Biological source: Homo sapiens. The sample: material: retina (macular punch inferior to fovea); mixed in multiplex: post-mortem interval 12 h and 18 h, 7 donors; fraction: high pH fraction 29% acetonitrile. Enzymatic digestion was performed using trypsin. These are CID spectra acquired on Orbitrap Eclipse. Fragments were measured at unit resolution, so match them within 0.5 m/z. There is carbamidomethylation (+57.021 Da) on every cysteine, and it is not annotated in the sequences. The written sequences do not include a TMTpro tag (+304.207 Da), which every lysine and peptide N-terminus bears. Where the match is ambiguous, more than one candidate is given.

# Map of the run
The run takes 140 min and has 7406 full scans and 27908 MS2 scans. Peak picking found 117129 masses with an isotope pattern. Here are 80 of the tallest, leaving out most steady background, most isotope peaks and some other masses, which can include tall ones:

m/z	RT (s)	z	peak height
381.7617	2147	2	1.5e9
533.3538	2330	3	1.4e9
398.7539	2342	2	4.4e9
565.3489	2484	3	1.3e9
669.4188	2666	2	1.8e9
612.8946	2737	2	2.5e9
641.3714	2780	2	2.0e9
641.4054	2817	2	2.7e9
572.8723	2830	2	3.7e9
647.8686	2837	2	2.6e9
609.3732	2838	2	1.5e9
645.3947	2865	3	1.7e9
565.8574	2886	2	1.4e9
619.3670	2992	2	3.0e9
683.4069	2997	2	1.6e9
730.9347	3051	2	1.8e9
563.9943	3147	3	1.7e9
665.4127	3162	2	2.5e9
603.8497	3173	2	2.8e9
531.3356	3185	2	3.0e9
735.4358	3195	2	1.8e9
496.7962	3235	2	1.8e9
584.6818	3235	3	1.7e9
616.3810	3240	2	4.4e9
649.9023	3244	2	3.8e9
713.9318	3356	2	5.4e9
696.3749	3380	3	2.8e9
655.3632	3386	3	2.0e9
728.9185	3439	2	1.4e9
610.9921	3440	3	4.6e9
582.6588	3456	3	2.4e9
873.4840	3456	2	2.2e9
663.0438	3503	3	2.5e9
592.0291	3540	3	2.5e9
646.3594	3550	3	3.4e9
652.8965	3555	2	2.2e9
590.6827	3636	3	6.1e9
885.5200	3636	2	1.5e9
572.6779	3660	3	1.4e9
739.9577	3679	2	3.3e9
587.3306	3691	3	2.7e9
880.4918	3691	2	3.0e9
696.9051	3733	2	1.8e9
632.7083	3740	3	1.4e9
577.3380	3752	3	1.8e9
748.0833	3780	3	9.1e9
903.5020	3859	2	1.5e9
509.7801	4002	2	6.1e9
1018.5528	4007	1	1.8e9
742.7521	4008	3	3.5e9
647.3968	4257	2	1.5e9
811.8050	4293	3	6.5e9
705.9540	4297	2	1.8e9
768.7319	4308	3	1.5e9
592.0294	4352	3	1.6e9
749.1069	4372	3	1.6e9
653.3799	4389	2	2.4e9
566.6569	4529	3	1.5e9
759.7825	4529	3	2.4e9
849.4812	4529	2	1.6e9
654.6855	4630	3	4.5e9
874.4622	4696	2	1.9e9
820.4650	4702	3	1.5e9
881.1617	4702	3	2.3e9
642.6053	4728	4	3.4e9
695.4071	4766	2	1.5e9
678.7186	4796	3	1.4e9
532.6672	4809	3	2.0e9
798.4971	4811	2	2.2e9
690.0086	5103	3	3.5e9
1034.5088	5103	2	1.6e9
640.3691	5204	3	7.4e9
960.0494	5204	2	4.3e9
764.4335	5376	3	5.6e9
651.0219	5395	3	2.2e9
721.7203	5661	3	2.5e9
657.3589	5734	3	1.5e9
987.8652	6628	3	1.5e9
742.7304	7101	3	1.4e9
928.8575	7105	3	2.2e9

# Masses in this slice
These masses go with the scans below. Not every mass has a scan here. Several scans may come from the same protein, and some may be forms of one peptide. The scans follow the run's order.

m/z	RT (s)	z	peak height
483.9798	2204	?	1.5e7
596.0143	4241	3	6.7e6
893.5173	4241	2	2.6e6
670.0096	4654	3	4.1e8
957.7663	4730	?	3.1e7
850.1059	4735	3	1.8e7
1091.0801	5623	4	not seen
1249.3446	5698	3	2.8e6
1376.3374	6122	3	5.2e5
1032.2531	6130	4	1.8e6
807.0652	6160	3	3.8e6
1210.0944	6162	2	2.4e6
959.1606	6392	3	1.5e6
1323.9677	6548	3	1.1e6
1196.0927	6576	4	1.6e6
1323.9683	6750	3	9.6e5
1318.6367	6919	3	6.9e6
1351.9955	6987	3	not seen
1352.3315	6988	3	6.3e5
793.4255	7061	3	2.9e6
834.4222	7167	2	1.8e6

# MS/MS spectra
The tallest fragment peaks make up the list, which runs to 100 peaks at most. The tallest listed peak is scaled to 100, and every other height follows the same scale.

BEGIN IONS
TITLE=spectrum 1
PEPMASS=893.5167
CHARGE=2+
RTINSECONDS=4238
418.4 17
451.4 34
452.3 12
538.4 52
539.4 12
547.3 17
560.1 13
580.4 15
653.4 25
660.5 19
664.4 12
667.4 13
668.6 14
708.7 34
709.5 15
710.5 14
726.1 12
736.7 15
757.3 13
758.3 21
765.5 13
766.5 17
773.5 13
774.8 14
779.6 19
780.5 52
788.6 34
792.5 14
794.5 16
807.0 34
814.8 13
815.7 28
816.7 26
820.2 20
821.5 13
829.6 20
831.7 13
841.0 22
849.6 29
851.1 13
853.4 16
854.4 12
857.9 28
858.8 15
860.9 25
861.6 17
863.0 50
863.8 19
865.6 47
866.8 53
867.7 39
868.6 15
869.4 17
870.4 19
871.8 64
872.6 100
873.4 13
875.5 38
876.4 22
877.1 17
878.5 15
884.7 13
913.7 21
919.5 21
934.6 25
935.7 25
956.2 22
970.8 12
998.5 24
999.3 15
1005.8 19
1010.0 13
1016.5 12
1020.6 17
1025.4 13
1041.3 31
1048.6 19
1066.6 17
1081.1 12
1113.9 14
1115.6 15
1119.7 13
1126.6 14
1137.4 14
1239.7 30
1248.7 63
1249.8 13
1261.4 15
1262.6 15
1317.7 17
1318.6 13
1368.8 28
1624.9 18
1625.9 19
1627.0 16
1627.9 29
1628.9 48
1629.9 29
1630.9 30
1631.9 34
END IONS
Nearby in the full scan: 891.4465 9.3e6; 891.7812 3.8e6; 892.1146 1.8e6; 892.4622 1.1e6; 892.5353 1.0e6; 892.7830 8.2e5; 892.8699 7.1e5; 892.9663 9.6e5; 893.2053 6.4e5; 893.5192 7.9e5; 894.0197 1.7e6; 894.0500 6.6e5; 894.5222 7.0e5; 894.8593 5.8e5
Ion assignments:
  451.4 y1 +K
  538.4 y2 +S
  653.4 y3 +D
  766.5 y4 +L
  998.5 y6 +MT
  1126.6 y7 +Q
  1239.7 y8 +L
  1368.8 y9 +E
  418.4 b1 +I
  547.3 b2 +E
  660.5 b3 +L
  788.6 b4 +Q
  919.5 b5 +M
  1020.6 b6 +T
  1248.7 b8 +LD
  849.6 y5-H2O
  1115.6 b7-H2O
  1317.7 b9-H2O
  884.7 precursor-H2O(2+)
  452.3 y1 iso1
  539.4 y2 iso1
  1249.8 b8 iso1
  1318.6 b9-H2O iso1
Peptide: IELQMTLDSK (99%)

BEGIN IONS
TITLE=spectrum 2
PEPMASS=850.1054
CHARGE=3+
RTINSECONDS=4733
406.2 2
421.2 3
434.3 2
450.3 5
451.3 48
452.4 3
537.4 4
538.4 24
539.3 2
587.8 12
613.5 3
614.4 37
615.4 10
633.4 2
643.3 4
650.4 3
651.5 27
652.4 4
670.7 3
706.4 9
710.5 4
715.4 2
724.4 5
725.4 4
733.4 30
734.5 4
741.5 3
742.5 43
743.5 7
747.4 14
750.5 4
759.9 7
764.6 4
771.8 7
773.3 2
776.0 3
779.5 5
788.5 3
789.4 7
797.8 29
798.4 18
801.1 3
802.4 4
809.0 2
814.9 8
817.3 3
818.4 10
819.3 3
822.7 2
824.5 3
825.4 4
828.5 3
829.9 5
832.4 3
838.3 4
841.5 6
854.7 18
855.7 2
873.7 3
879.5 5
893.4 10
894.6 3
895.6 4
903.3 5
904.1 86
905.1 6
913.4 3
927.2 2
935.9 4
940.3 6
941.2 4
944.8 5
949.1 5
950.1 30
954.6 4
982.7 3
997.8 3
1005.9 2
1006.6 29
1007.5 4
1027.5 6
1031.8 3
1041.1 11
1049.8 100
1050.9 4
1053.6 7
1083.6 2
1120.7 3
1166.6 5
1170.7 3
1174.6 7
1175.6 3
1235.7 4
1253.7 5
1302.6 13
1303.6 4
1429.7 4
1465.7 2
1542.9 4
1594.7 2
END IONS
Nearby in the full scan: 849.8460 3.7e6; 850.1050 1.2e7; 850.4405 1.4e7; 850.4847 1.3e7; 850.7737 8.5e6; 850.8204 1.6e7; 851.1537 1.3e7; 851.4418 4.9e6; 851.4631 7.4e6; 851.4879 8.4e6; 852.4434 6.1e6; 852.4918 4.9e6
Ion assignments:
  451.3 y1 +K
  614.4 y2 +Y
  742.5 y3 +Q
  841.5 y4 +V
  954.6 y5 +L
  1083.6 y6 +E
  818.4 y10(2+)
  750.5 b4
  913.4 b5 +Y
  1027.5 b6 +N
  1174.6 b7 +F
  587.8 b7(2+)
  1302.6 b8 +Q
  1465.7 b9 +Y
  1594.7 b10 +E
  797.8 b10(2+)
  854.7 b11(2+) +L
  904.1 b12(2+) +V
  1049.8 b14(2+) +QY
  434.3 y1-NH3
  824.5 y4-NH3
  733.4 b9(2+) or b4-NH3
  452.4 y1 iso1
  615.4 y2 iso1
  743.5 y3 iso1
  1175.6 b7 iso1
  1303.6 b8 iso1
Peptide: MANEYNFQYELVQYK (99%)

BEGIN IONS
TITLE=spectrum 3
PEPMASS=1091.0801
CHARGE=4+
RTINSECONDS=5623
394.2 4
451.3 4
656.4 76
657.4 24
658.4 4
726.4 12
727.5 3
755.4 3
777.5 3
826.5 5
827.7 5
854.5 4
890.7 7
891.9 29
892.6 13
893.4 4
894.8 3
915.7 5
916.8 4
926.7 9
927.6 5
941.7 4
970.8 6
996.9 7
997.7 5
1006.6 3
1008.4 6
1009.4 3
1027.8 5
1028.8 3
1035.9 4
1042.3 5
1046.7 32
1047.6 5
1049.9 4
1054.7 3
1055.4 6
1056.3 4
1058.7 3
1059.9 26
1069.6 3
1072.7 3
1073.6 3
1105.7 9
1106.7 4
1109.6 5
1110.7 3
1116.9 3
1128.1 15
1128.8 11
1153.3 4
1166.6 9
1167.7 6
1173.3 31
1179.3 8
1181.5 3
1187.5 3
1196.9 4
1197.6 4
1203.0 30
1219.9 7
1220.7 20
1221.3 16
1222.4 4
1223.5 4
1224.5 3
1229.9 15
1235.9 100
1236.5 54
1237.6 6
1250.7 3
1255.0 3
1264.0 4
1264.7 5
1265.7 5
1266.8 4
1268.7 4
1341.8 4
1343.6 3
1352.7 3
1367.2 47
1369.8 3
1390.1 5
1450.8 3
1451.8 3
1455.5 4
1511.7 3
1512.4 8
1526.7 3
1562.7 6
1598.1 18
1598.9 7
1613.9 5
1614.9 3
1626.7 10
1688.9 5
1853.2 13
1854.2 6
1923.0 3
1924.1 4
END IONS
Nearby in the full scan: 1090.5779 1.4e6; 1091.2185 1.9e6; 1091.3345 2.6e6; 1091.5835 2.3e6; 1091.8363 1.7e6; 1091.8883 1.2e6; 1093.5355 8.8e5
Ion assignments: none made
Peptide: none found

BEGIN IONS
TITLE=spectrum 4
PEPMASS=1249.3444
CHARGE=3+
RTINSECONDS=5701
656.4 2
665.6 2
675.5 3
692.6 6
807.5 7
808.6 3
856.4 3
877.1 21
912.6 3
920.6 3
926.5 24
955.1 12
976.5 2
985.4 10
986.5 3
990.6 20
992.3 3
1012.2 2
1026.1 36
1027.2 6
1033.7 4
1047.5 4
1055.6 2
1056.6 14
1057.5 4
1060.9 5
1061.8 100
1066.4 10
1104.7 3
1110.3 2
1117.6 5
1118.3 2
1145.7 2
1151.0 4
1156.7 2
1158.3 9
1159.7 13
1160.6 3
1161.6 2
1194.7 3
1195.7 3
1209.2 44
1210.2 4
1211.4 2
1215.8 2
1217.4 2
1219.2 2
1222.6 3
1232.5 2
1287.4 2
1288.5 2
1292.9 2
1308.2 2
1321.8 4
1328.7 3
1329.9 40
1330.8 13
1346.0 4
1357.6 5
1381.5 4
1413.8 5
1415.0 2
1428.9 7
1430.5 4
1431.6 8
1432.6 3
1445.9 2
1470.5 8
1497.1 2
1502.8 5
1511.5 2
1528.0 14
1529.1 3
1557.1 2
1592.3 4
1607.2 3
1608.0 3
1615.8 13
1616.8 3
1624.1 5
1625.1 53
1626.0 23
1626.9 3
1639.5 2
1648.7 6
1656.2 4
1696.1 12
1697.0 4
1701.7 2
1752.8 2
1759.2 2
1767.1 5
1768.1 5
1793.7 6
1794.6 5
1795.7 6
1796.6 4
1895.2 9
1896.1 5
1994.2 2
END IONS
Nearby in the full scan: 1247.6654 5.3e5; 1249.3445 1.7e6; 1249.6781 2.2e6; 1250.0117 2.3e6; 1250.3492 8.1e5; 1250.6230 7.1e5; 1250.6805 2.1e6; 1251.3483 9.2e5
Ion assignments:
  692.6 y3 +QLK
  807.5 y4 +D
  920.6 y5 +I
  1033.7 y6 +L
  1104.7 y7 +A
  1329.9 y9 +PQ
  1428.9 y10 +V
  1528.0 y11 +V
  1625.1 y12 +P
  1696.1 y13 +A
  1767.1 y14 +A
  1895.2 y16 +GA
  1994.2 y17 +V
  1066.4 y18(2+) +H
  1158.3 y20(2+) +AI
  1346.0 y23(2+) +PYD
  1381.5 y24(2+) +A
  1445.9 y25(2+) +E
  656.4 b3 +MGY
  856.4 b5 +AE
  985.4 b6 +E
  1056.6 b7 +A
  1431.6 b10 +PYD
  1502.8 b11 +A
  1615.8 b12 +I
  877.1 b13(2+) +H
  926.5 b14(2+) +V
  955.1 b15(2+) +G
  990.6 b16(2+) +A
  1026.1 b17(2+) +A
  1061.8 b18(2+) +A
  1159.7 b20(2+) +PV
  1209.2 b21(2+) +V
  1321.8 b23(2+) +PQ
  1470.5 b26(2+) +ALI
  675.5 y3-NH3
  808.6 y4 iso1
  986.5 b6 iso1
  1057.5 b7 iso1
  1330.8 y9 iso1
  1432.6 b10 iso1
  1529.1 y11 iso1
  1616.8 b12 iso1
  1626.0 y12 iso1
  1697.0 y13 iso1
  1768.1 y14 iso1
  1896.1 y16 iso1
Peptide: MGYAEEAPYDAIHVGAAAPVVPQALIDQLK (99%)

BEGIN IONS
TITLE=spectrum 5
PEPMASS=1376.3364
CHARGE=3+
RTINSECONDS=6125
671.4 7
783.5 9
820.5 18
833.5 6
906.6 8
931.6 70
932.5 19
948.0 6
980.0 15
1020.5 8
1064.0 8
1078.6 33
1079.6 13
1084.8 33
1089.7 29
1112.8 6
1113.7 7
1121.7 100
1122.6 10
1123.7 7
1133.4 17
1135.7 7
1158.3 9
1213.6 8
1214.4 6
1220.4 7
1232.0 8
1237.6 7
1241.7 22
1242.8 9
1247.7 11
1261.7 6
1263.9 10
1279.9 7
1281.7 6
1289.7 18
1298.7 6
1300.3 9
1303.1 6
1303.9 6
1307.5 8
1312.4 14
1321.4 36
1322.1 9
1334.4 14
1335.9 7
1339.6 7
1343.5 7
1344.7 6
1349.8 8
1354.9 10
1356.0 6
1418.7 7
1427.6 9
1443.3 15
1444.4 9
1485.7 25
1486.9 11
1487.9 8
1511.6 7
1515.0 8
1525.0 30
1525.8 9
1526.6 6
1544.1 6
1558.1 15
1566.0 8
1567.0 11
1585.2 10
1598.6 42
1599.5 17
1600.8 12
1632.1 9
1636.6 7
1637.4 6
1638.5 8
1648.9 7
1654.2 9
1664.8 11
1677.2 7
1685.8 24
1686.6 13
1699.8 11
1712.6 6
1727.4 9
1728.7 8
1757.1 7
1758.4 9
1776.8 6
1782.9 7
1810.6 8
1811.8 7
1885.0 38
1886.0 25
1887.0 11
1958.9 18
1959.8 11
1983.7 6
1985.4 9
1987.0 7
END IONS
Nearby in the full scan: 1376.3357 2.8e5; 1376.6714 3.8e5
Ion assignments:
  671.4 y3 +YGK
  931.6 y5 +PY
  1078.6 y6 +F
  1241.7 y7 +Y
  1485.7 y9 +LM
  1885.0 y13
  1084.8 y16(2+) +PAN(deam)
  1158.3 y17(2+) +F
  1354.9 y20(2+) +FVM(ox)
  1654.2 y26(2+)
  820.5 b4
  1020.5 b6 +AE
  1247.7 b8 +NL
  1418.7 b10 +GN
  783.5 b11(2+) +F
  1664.8 b12 +V
  906.6 b13(2+) +M(ox)
  1958.9 b14 +F
  980.0 b14(2+)
  1064.0 b16(2+) +PA
  1121.7 b17(2+) +N(deam)
  1263.9 b20(2+) +GNI
  1321.4 b21(2+) +D
  1443.3 b23(2+) +LM
  1525.0 b24(2+) +Y
  1598.6 b25(2+) +F
  932.5 y5 iso1
  1079.6 y6 iso1
  1242.8 y7 iso1
  1486.9 y9 iso1
  1886.0 y13 iso1
  1959.8 b14 iso1
Peptide: RDEDAENLGNFVM(ox)FPAN(deam)GNIDLMYFPYYGK with an M+1 precursor (85%) or other (15%)

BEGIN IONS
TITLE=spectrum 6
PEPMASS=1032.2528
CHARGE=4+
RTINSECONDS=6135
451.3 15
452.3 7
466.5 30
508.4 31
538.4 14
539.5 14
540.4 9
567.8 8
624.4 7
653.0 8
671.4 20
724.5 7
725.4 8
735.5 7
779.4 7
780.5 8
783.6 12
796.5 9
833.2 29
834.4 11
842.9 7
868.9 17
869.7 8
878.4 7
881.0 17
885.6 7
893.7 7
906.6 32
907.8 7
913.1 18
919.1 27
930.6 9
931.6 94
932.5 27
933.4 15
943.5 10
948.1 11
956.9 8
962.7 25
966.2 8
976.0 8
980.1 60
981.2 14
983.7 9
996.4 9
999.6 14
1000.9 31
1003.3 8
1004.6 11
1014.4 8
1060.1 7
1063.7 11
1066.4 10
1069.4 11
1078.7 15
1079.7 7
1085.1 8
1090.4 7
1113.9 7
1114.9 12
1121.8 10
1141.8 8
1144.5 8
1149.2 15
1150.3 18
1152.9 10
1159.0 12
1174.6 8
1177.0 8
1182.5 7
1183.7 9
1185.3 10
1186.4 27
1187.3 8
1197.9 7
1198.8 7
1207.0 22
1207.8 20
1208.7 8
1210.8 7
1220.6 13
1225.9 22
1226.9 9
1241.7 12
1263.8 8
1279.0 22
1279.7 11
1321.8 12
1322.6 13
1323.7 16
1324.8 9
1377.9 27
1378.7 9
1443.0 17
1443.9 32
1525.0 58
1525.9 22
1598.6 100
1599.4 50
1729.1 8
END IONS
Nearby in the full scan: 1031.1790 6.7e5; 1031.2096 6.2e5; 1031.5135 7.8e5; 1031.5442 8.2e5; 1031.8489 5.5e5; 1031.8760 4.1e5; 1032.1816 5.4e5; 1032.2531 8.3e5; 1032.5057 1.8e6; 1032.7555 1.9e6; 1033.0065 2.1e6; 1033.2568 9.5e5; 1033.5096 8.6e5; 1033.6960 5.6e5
Ion assignments:
  451.3 y1 +K
  508.4 y2 +G
  671.4 y3 +Y
  931.6 y5 +PY
  466.5 y5(2+)
  1078.7 y6 +F
  1241.7 y7 +Y
  1000.9 y14(2+)
  567.8 b7(2+)
  624.4 b8(2+) +L
  653.0 b9(2+) +G
  783.6 b11(2+) +NF
  833.2 b12(2+) +V
  906.6 b13(2+) +M(ox)
  980.1 b14(2+) +F
  1121.8 b17(2+) +PAN(deam)
  1150.3 b18(2+) +G
  1207.0 b19(2+) +N
  1263.8 b20(2+) +I
  1377.9 b22(2+) +DL
  1525.0 b24(2+) +MY
  1598.6 b25(2+) +F
  932.5 y5 iso1
  1079.7 y6 iso1
Peptide: RDEDAENLGNFVM(ox)FPAN(deam)GNIDLMYFPYYGK (70%) or RDEDAENLGNFVM(ox)FPANGN(deam)IDLMYFPYYGK (15%)
Localization is not certain.

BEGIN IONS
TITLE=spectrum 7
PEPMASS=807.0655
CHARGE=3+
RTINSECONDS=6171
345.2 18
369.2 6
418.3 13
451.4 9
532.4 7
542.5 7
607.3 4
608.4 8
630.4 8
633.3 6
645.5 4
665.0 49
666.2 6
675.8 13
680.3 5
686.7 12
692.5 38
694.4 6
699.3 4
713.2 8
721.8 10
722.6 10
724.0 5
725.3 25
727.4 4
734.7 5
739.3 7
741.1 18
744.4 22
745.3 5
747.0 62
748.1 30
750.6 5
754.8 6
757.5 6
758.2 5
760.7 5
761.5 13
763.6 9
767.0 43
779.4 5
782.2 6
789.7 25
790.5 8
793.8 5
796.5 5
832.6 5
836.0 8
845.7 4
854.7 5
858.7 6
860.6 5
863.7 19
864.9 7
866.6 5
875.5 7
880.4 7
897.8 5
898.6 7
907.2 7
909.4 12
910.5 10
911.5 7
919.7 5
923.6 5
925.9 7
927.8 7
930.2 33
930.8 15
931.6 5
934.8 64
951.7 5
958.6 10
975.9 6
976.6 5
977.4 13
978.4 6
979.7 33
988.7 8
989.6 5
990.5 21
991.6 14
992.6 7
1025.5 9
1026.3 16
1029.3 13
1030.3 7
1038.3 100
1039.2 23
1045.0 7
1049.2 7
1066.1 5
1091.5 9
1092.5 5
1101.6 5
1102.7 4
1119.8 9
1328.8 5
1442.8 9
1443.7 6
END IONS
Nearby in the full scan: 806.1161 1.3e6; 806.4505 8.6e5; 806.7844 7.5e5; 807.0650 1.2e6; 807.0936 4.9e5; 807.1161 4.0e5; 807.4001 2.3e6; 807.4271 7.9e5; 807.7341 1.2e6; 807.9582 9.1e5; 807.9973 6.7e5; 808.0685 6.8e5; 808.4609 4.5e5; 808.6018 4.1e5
Ion assignments:
  345.2 y2 +YY
  607.3 y4 +YV
  694.4 y5 +S
  880.4 y7 +DA
  977.4 y8 +P
  1091.5 y9 +N
  418.3 b1 +I
  630.4 b3 +PD
  727.4 b4 +P
  1101.6 b7 +STW
  608.4 b8(2+) +N
  1328.8 b9 +L
  665.0 b9(2+)
  1442.8 b10 +N
  721.8 b10(2+)
  863.7 b13(2+) +PDA
  1038.3 b16(2+) +SYV
  1119.8 b17(2+) +Y
  796.5 b5-H2O
  761.5 b11-H2O(2+)
  979.7 b15-H2O(2+)
  1029.3 b16-H2O(2+)
  978.4 y8 iso1
  1092.5 y9 iso1
  1102.7 b7 iso1
  1443.7 b10 iso1
Peptide: IPDPSTWNLNPDASYVYY (90%)

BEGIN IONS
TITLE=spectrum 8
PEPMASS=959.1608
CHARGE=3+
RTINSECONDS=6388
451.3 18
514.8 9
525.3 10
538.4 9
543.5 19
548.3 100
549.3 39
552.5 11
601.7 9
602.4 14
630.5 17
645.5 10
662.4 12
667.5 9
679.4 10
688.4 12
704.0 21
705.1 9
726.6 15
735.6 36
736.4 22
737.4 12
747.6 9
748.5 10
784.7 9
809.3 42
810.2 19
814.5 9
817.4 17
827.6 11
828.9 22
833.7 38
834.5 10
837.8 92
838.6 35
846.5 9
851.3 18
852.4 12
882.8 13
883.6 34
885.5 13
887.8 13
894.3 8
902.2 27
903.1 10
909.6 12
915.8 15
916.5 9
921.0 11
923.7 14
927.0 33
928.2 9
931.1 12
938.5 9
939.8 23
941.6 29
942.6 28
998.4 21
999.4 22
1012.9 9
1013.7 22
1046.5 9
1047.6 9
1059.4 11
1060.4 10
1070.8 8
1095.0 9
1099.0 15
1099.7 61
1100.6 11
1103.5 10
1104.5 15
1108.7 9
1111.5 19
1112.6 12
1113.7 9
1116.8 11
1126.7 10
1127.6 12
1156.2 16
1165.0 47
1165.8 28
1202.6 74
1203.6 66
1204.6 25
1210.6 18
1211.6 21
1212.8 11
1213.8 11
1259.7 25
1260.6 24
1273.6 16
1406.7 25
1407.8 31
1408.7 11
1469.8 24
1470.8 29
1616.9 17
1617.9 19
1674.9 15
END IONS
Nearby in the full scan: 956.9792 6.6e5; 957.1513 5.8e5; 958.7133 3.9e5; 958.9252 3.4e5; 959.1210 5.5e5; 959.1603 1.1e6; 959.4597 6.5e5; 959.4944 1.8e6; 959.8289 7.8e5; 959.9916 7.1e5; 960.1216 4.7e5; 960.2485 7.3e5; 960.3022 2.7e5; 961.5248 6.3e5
Ion assignments:
  451.3 y3 +FER
  548.3 y4 +P
  679.4 y5 +M
  851.3 y7 +N(deam)G
  998.4 y8 +F
  1111.5 y9 +L
  1210.6 y10 +V
  1406.7 y12 +PV
  704.0 y12(2+)
  1616.9 y14 +PL
  809.3 y14(2+)
  837.8 y15(2+) +G
  915.8 y17(2+) +GV
  525.3 b2 +GY
  688.4 b3 +Y
  817.4 b4 +E
  1046.5 b6 +QT
  1103.5 b7 +G
  1202.6 b8 +V
  1259.7 b9 +G
  1469.8 b11 +PL
  735.6 b11(2+)
  833.7 b13(2+) +PV
  939.8 b15(2+) +VL
  1070.8 b17(2+) +FN(deam)
  1165.0 b19(2+) +GM
  549.3 y4 iso1
  852.4 y7 iso1
  1112.6 y9 iso1
  1203.6 b8 iso1
  1260.6 b9 iso1
  1617.9 y14 iso1
Peptide: GYYEQTGVGPLPVVLFN(deam)GMPFER (98%)

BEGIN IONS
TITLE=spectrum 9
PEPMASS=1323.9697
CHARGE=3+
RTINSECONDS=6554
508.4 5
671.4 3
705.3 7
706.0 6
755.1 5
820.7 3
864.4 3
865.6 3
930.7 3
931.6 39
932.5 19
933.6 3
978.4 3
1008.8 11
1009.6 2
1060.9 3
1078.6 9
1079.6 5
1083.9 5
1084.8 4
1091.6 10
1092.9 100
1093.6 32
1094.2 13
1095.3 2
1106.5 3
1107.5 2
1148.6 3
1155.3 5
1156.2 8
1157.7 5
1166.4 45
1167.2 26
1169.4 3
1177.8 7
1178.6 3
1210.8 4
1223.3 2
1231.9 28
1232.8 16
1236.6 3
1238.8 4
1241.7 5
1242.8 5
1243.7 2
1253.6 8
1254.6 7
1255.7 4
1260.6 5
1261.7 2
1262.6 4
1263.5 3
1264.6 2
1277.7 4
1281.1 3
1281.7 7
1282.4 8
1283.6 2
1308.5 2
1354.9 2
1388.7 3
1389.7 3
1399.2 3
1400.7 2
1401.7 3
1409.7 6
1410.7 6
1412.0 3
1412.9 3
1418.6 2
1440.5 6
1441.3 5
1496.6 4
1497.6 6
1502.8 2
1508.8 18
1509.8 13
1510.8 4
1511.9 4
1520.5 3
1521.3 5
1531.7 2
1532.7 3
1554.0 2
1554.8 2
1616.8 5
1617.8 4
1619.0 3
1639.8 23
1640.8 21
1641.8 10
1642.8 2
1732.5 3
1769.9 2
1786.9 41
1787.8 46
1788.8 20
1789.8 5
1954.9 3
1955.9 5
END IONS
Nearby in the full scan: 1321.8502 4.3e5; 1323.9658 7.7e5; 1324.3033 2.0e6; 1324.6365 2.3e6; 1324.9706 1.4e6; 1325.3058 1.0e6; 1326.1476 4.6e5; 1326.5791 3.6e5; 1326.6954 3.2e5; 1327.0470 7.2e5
Ion assignments:
  508.4 y2 +GK
  671.4 y3 +Y
  931.6 y5 +PY
  1078.6 y6 +F
  1241.7 y7 +Y
  1388.7 y8 +M(ox)
  1616.8 y10 +DL
  1008.8 y14(2+)
  1092.9 y16(2+) +PA
  1166.4 y17(2+) +F
  1231.9 y18(2+) +M
  864.4 b5
  978.4 b6 +N
  1091.6 b7 +L
  1148.6 b8 +G
  1262.6 b9 +N
  1409.7 b10 +F
  1508.8 b11 +V
  1639.8 b12 +M
  1786.9 b13 +F
  1954.9 b15 +PA
  1769.9 b13-NH3
  932.5 y5 iso1
  1079.6 y6 iso1
  1263.5 b9 iso1
  1410.7 b10 iso1
  1509.8 b11 iso1
  1617.8 y10 iso1
  1640.8 b12 iso1
  1787.8 b13 iso1
Peptide: DEDAENLGNFVMFPAN(deam)GNIDLM(ox)YFPYYGK (80%) or DEDAENLGNFVMFPANGN(deam)IDLM(ox)YFPYYGK (15%)
Localization is not certain.

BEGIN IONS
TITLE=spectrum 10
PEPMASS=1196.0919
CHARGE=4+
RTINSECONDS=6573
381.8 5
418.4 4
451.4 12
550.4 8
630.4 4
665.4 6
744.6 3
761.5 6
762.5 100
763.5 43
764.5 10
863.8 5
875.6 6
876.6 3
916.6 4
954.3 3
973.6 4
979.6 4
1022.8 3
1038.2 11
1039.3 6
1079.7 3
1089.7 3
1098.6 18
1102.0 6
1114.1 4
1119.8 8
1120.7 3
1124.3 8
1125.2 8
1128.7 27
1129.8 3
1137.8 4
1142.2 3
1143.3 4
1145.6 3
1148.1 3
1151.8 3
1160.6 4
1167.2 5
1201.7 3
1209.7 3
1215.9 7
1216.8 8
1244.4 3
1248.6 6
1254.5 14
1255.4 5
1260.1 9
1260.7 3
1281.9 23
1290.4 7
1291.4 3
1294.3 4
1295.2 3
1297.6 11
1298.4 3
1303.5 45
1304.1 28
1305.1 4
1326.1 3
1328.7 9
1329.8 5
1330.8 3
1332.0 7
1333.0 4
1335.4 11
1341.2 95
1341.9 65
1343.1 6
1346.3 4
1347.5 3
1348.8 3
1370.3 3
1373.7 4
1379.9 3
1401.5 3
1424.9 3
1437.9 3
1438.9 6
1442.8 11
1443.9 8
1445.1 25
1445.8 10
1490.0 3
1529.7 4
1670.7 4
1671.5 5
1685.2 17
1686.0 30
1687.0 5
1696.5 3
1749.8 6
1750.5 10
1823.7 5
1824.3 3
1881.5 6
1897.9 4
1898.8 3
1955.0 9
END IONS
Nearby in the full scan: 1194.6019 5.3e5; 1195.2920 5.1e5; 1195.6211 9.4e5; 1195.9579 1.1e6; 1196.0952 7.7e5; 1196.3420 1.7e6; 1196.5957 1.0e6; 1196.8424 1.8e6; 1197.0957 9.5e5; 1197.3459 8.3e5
Relative to scan 7, this peptide measures about 2362.16 Da heavier. The peaks in common include that scan's b1, b3, b9, b10 and b16(2+).
Ion assignments:
  451.4 y1 +K
  550.4 y2 +V
  665.4 y3 +D
  762.5 y4 +P
  875.6 y5 +I
  1022.8 y6 +F
  1137.8 y7 +D
  418.4 b1 +I
  630.4 b3 +PD
  1328.7 b9
  1442.8 b10 +N
  1038.2 b16(2+)
  1373.7 b21(2+)
  1685.2 b27(2+)
  763.5 y4 iso1
  876.6 y5 iso1
  1329.8 b9 iso1
  1443.9 b10 iso1
Peptide: IPDPSTWNLNPDASYVYYCANETVHGVEFDFIPDVK (90%)

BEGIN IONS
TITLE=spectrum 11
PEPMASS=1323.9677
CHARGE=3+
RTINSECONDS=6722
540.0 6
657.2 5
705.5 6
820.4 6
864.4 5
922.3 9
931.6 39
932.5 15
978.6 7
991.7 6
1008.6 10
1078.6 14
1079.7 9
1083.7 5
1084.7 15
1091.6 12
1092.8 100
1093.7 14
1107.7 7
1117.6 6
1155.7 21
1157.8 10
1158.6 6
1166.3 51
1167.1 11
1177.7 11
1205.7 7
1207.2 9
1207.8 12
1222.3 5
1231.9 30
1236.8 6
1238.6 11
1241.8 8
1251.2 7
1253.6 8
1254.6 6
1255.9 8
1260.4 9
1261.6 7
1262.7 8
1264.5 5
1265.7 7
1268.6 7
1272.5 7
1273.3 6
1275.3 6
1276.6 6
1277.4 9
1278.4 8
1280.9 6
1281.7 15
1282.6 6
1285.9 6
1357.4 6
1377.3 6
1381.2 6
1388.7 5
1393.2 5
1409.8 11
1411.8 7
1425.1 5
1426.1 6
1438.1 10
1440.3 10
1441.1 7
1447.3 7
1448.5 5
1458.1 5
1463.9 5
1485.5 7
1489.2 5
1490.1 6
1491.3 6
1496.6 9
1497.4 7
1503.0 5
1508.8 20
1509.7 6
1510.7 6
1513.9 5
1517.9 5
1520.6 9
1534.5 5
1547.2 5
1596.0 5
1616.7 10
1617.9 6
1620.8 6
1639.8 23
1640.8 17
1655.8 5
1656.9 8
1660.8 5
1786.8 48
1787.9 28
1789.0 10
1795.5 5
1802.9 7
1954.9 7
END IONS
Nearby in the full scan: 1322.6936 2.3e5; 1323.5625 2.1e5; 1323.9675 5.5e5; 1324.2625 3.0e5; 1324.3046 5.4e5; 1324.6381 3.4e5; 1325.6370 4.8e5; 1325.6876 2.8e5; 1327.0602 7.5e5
Ion assignments:
  931.6 y5
  1078.6 y6 +F
  1241.8 y7 +Y
  1388.7 y8 +M(ox)
  1008.6 y14(2+)
  1092.8 y16(2+) +PA
  1166.3 y17(2+) +F
  1231.9 y18(2+) +M
  1411.8 y21(2+) +NFV
  1440.3 y22(2+) +G
  1496.6 y23(2+) +L
  864.4 b5
  1091.6 b7 +NL
  1262.7 b9 +GN
  1409.8 b10 +F
  1508.8 b11 +V
  1639.8 b12 +M
  1786.8 b13 +F
  1954.9 b15 +PA
  1177.7 b19(2+)
  1520.6 b24(2+)
  932.5 y5 iso1
  1079.7 y6 iso1
  1509.7 b11 iso1
  1640.8 b12 iso1
  1787.9 b13 iso1
Peptide: DEDAENLGNFVMFPAN(deam)GNIDLM(ox)YFPYYGK (75%) or DEDAENLGNFVMFPANGN(deam)IDLM(ox)YFPYYGK (15%)
Localization is not certain.

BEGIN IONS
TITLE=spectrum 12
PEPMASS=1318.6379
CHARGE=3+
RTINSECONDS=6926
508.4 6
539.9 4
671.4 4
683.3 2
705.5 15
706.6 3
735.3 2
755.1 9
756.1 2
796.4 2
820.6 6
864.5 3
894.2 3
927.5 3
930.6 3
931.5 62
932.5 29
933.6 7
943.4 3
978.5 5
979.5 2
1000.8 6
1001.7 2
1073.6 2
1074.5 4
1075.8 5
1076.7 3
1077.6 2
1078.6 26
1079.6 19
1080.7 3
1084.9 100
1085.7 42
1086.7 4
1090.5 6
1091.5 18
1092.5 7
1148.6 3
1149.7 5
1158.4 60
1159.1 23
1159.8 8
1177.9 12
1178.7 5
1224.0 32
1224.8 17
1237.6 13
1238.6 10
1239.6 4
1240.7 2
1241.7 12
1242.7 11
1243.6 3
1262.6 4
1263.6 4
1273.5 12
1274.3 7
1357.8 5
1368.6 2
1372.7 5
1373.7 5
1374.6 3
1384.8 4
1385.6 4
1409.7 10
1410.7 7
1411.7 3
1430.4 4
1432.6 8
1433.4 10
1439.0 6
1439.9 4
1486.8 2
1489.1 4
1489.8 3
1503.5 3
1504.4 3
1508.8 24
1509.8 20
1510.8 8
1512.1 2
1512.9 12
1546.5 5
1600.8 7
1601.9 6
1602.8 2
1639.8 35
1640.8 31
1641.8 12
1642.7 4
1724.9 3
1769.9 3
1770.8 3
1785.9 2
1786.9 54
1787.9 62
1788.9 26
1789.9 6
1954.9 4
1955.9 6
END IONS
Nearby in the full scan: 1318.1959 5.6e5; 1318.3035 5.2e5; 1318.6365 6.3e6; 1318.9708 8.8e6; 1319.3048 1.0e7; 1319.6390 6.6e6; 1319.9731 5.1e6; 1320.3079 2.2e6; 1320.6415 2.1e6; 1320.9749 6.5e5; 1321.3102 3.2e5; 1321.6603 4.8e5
Ion assignments:
  508.4 y2 +GK
  671.4 y3 +Y
  931.5 y5 +PY
  1078.6 y6 +F
  1241.7 y7 +Y
  1372.7 y8 +M
  1600.8 y10 +DL
  1000.8 y14(2+)
  1084.9 y16(2+) +PA
  1158.4 y17(2+) +F
  1224.0 y18(2+) +M
  1273.5 y19(2+) +V
  735.3 b4
  864.5 b5 +E
  978.5 b6 +N
  1091.5 b7 +L
  1148.6 b8 +G
  1262.6 b9 +N
  1409.7 b10 +F
  705.5 b10(2+)
  1508.8 b11 +V
  755.1 b11(2+)
  1639.8 b12 +M
  1786.9 b13 +F
  1954.9 b15 +PA
  1177.9 b19(2+)
  1073.6 b7-H2O
  1074.5 b7-NH3
  1769.9 b13-NH3
  932.5 y5 iso1
  979.5 b6 iso1
  1079.6 y6 iso1
  1092.5 b7 iso1
  1242.7 y7 iso1
  1373.7 y8 iso1
  1410.7 b10 iso1
  1509.8 b11 iso1
  1601.9 y10 iso1
  1640.8 b12 iso1
  1770.8 b13-NH3 iso1
  1787.9 b13 iso1
Peptide: DEDAENLGNFVMFPAN(deam)GNIDLMYFPYYGK (55%) or DEDAENLGNFVMFPANGN(deam)IDLMYFPYYGK (20%) or other (25%)
Localization is not certain.

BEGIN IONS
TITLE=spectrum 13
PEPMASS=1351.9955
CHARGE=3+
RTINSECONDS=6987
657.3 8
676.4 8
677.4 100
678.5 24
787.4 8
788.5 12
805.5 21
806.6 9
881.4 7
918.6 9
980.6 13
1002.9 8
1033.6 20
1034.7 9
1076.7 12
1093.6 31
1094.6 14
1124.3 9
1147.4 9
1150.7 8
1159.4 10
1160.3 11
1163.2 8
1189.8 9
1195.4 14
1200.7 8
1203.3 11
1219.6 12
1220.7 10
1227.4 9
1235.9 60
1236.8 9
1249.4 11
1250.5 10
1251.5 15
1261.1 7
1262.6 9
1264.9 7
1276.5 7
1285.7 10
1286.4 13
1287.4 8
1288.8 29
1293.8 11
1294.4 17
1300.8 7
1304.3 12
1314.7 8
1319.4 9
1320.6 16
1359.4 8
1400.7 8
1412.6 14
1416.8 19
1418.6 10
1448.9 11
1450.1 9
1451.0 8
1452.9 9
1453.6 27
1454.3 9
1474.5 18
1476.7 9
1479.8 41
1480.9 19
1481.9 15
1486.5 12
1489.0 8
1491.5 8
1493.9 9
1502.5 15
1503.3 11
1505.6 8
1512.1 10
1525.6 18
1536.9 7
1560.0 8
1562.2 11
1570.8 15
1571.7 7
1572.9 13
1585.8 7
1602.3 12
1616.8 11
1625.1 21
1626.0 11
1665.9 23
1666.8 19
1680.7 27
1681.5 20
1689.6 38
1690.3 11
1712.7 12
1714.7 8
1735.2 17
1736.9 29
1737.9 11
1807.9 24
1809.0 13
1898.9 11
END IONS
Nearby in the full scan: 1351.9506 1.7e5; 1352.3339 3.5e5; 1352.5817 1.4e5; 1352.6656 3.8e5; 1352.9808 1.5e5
Ion assignments:
  677.4 y3 +PEK
  805.5 y4 +Q
  918.6 y5 +L
  1033.6 y6 +D
  1219.6 y7 +W
  1320.6 y8 +T
  1448.9 y10 +GA
  1124.3 y17(2+)
  1195.4 y19(2+) +AA
  1452.9 y23(2+)
  980.6 b6
  1093.6 b7 +L
  1479.8 b11
  1665.9 b12 +W
  1736.9 b13 +A
  1807.9 b14 +A
  1689.6 b28(2+)
  787.4 y4-H2O
  788.5 y4-NH3
  1560.0 b26-H2O(2+)
  1076.7 b17-H2O(2+) or b7-NH3
  678.5 y3 iso1
  806.6 y4 iso1
  1034.7 y6 iso1
  1094.6 b7 iso1
  1220.7 y7 iso1
  1480.9 b11 iso1
  1666.8 b12 iso1
  1809.0 b14 iso1
Peptide: DNSLDMLGTDIWAANTFDSFSGATWDLQPEK (99%)

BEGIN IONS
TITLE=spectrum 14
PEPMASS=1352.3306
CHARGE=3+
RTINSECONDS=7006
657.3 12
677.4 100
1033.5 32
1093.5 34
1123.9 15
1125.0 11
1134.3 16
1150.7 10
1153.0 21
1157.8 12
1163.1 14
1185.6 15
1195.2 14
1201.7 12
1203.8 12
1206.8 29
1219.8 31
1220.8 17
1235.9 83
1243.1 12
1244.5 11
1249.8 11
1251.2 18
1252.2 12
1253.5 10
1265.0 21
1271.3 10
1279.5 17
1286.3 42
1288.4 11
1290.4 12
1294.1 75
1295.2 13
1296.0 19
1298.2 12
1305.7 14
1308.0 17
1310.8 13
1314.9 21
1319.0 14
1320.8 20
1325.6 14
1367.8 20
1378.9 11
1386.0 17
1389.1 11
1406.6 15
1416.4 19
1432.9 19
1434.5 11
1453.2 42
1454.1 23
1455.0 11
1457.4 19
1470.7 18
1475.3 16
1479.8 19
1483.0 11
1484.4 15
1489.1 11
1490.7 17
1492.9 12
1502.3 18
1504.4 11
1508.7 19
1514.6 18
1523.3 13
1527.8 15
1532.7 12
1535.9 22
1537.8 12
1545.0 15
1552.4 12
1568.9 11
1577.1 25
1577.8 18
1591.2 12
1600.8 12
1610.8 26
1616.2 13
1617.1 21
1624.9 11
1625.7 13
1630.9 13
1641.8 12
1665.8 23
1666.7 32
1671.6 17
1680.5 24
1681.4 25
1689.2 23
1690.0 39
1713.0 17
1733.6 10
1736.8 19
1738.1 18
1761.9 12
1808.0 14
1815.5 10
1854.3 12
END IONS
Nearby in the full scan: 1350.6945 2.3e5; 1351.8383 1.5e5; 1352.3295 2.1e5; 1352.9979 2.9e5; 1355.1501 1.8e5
Ion assignments:
  677.4 y3 +PEK
  1033.5 y6 +DLQ
  1219.8 y7 +W
  1320.8 y8 +T
  1535.9 y11 +SGA
  1195.2 y19(2+)
  1288.4 y20(2+) +W
  1537.8 y25(2+)
  1093.5 b7
  1150.7 b8 +G
  1479.8 b11 +TDI
  1665.8 b12 +W
  1736.8 b13 +A
  1808.0 b14 +A
  1367.8 b23(2+)
  1568.9 b26(2+) +TWD
  1738.1 b29(2+) +LQP
  1201.7 y7-H2O
  1220.8 y7 iso1
Peptide: DNSLDMLGTDIWAANTFDSFSGATWDLQPEK with an M+1 precursor (90%)

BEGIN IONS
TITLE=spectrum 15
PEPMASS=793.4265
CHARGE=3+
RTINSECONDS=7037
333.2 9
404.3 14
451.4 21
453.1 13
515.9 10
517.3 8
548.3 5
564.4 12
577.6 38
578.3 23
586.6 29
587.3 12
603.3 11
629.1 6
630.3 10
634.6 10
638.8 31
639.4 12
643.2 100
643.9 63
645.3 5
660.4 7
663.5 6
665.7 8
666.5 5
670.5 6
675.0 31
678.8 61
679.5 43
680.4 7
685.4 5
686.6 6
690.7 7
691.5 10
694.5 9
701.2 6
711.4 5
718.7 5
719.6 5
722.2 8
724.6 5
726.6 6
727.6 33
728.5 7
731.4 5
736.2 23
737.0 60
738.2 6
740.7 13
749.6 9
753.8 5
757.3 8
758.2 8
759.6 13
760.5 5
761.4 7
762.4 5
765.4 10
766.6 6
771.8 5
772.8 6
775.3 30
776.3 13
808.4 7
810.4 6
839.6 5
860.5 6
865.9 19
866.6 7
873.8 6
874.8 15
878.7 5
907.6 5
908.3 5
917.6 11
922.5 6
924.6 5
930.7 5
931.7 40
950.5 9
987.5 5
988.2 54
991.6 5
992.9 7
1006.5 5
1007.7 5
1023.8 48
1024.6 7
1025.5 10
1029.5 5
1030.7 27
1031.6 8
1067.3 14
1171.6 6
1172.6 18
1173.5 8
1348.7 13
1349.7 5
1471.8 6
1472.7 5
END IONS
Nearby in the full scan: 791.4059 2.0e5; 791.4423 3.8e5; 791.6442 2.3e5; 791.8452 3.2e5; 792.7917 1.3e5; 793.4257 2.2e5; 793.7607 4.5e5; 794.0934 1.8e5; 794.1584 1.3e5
Ion assignments:
  333.2 y3 +SAR
  404.3 y4 +A
  517.3 y5 +L
  630.3 y6 +L
  759.6 y7 +E
  860.5 y8 +T
  991.6 y9 +M
  1348.7 y12 +PEM
  675.0 y12(2+)
  731.4 y13(2+) +L
  924.6 y16(2+) +EEQ
  660.4 b3 +LLE
  917.6 b5 +EQ
  1030.7 b6 +L
  515.9 b6(2+)
  564.4 b7(2+) +P
  694.5 b9(2+) +EM
  874.8 b12(2+) +MTE
  931.7 b13(2+) +L
  988.2 b14(2+) +L
  1023.8 b15(2+) +A
  1067.3 b16(2+) +S
  760.5 y7 iso1
  1031.6 b6 iso1
  1349.7 y12 iso1
Peptide: LLEEQLPEMMTELLASAR (90%)

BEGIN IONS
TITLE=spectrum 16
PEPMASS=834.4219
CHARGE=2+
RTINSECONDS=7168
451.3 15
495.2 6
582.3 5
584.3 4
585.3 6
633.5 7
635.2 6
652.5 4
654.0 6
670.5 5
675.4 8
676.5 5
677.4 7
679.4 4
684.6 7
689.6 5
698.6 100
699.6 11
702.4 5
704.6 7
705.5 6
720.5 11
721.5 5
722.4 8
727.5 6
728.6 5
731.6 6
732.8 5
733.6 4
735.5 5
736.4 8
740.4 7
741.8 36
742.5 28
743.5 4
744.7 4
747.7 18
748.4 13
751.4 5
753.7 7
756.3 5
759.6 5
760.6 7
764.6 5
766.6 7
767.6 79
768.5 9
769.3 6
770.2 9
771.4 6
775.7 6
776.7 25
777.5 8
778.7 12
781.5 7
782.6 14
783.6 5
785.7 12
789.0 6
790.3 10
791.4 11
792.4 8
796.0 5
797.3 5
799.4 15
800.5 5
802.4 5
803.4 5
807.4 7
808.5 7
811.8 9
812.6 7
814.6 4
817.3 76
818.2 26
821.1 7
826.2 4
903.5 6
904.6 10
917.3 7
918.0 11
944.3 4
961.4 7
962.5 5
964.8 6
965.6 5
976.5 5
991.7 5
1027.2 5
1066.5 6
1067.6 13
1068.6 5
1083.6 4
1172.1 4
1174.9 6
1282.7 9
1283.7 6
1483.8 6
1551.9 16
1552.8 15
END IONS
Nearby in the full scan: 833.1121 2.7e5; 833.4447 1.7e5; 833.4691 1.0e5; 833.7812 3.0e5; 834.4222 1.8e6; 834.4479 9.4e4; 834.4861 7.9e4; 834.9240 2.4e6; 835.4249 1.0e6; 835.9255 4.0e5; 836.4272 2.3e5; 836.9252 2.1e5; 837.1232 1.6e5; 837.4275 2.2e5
Ion assignments: none made
Peptide: unknown

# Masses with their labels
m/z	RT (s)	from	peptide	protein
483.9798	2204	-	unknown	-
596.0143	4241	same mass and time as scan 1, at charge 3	IELQMTLDSK	ROCK2
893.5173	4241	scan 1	IELQMTLDSK	ROCK2
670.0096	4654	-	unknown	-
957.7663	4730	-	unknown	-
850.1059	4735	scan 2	MANEYNFQYELVQYK	UGGT1
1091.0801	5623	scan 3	unknown	-
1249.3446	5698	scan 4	MGYAEEAPYDAIHVGAAAPVVPQALIDQLK	PCMT1
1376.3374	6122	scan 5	RDEDAENLGNFVM(ox)FPAN(deam)GNIDLMYFPYYGK with an M+1 precursor	ATP1B2
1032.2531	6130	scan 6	RDEDAENLGNFVM(ox)FPAN(deam)GNIDLMYFPYYGK (site uncertain)	ATP1B2
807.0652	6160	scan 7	IPDPSTWNLNPDASYVYY	PSAT1
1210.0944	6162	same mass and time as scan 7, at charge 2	IPDPSTWNLNPDASYVYY	PSAT1
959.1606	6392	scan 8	GYYEQTGVGPLPVVLFN(deam)GMPFER	UGGT1
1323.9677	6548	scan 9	DEDAENLGNFVMFPAN(deam)GNIDLM(ox)YFPYYGK (site uncertain)	ATP1B2
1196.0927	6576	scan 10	IPDPSTWNLNPDASYVYYCANETVHGVEFDFIPDVK	PSAT1
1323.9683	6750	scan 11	DEDAENLGNFVMFPAN(deam)GNIDLM(ox)YFPYYGK (site uncertain)	ATP1B2
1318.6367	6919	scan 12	DEDAENLGNFVMFPAN(deam)GNIDLMYFPYYGK (uncertain)	ATP1B2, if the peptide is right
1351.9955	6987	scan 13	DNSLDMLGTDIWAANTFDSFSGATWDLQPEK	CTIF
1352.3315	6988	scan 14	DNSLDMLGTDIWAANTFDSFSGATWDLQPEK with an M+1 precursor	CTIF
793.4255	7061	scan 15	LLEEQLPEMMTELLASAR	CTIF
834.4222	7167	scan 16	unknown	-

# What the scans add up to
- Scans 2 and 8: 2 peptides of UDP-glucose:glycoprotein glucosyltransferase 1 (UGGT1, Q9NYU2). These scans cover residues 621-643 and 1306-1320 of its 1555 residues.
- Scans 5, 6, 9 and 11: 2 peptides of Sodium/potassium-transporting ATPase subunit beta-2 (ATP1B2, P14415). These scans cover residues 204-233 of its 290 residues. Scan 12 may belong here too.
- Scans 7 and 10: 2 peptides of Phosphoserine aminotransferase (PSAT1, Q9Y617). These scans cover residues 134-169 of its 370 residues.
- Scans 13, 14 and 15: 2 peptides of CBP80/20-dependent translation initiation factor (CTIF, O43310). These scans cover residues 89-119 and 534-551 of its 598 residues.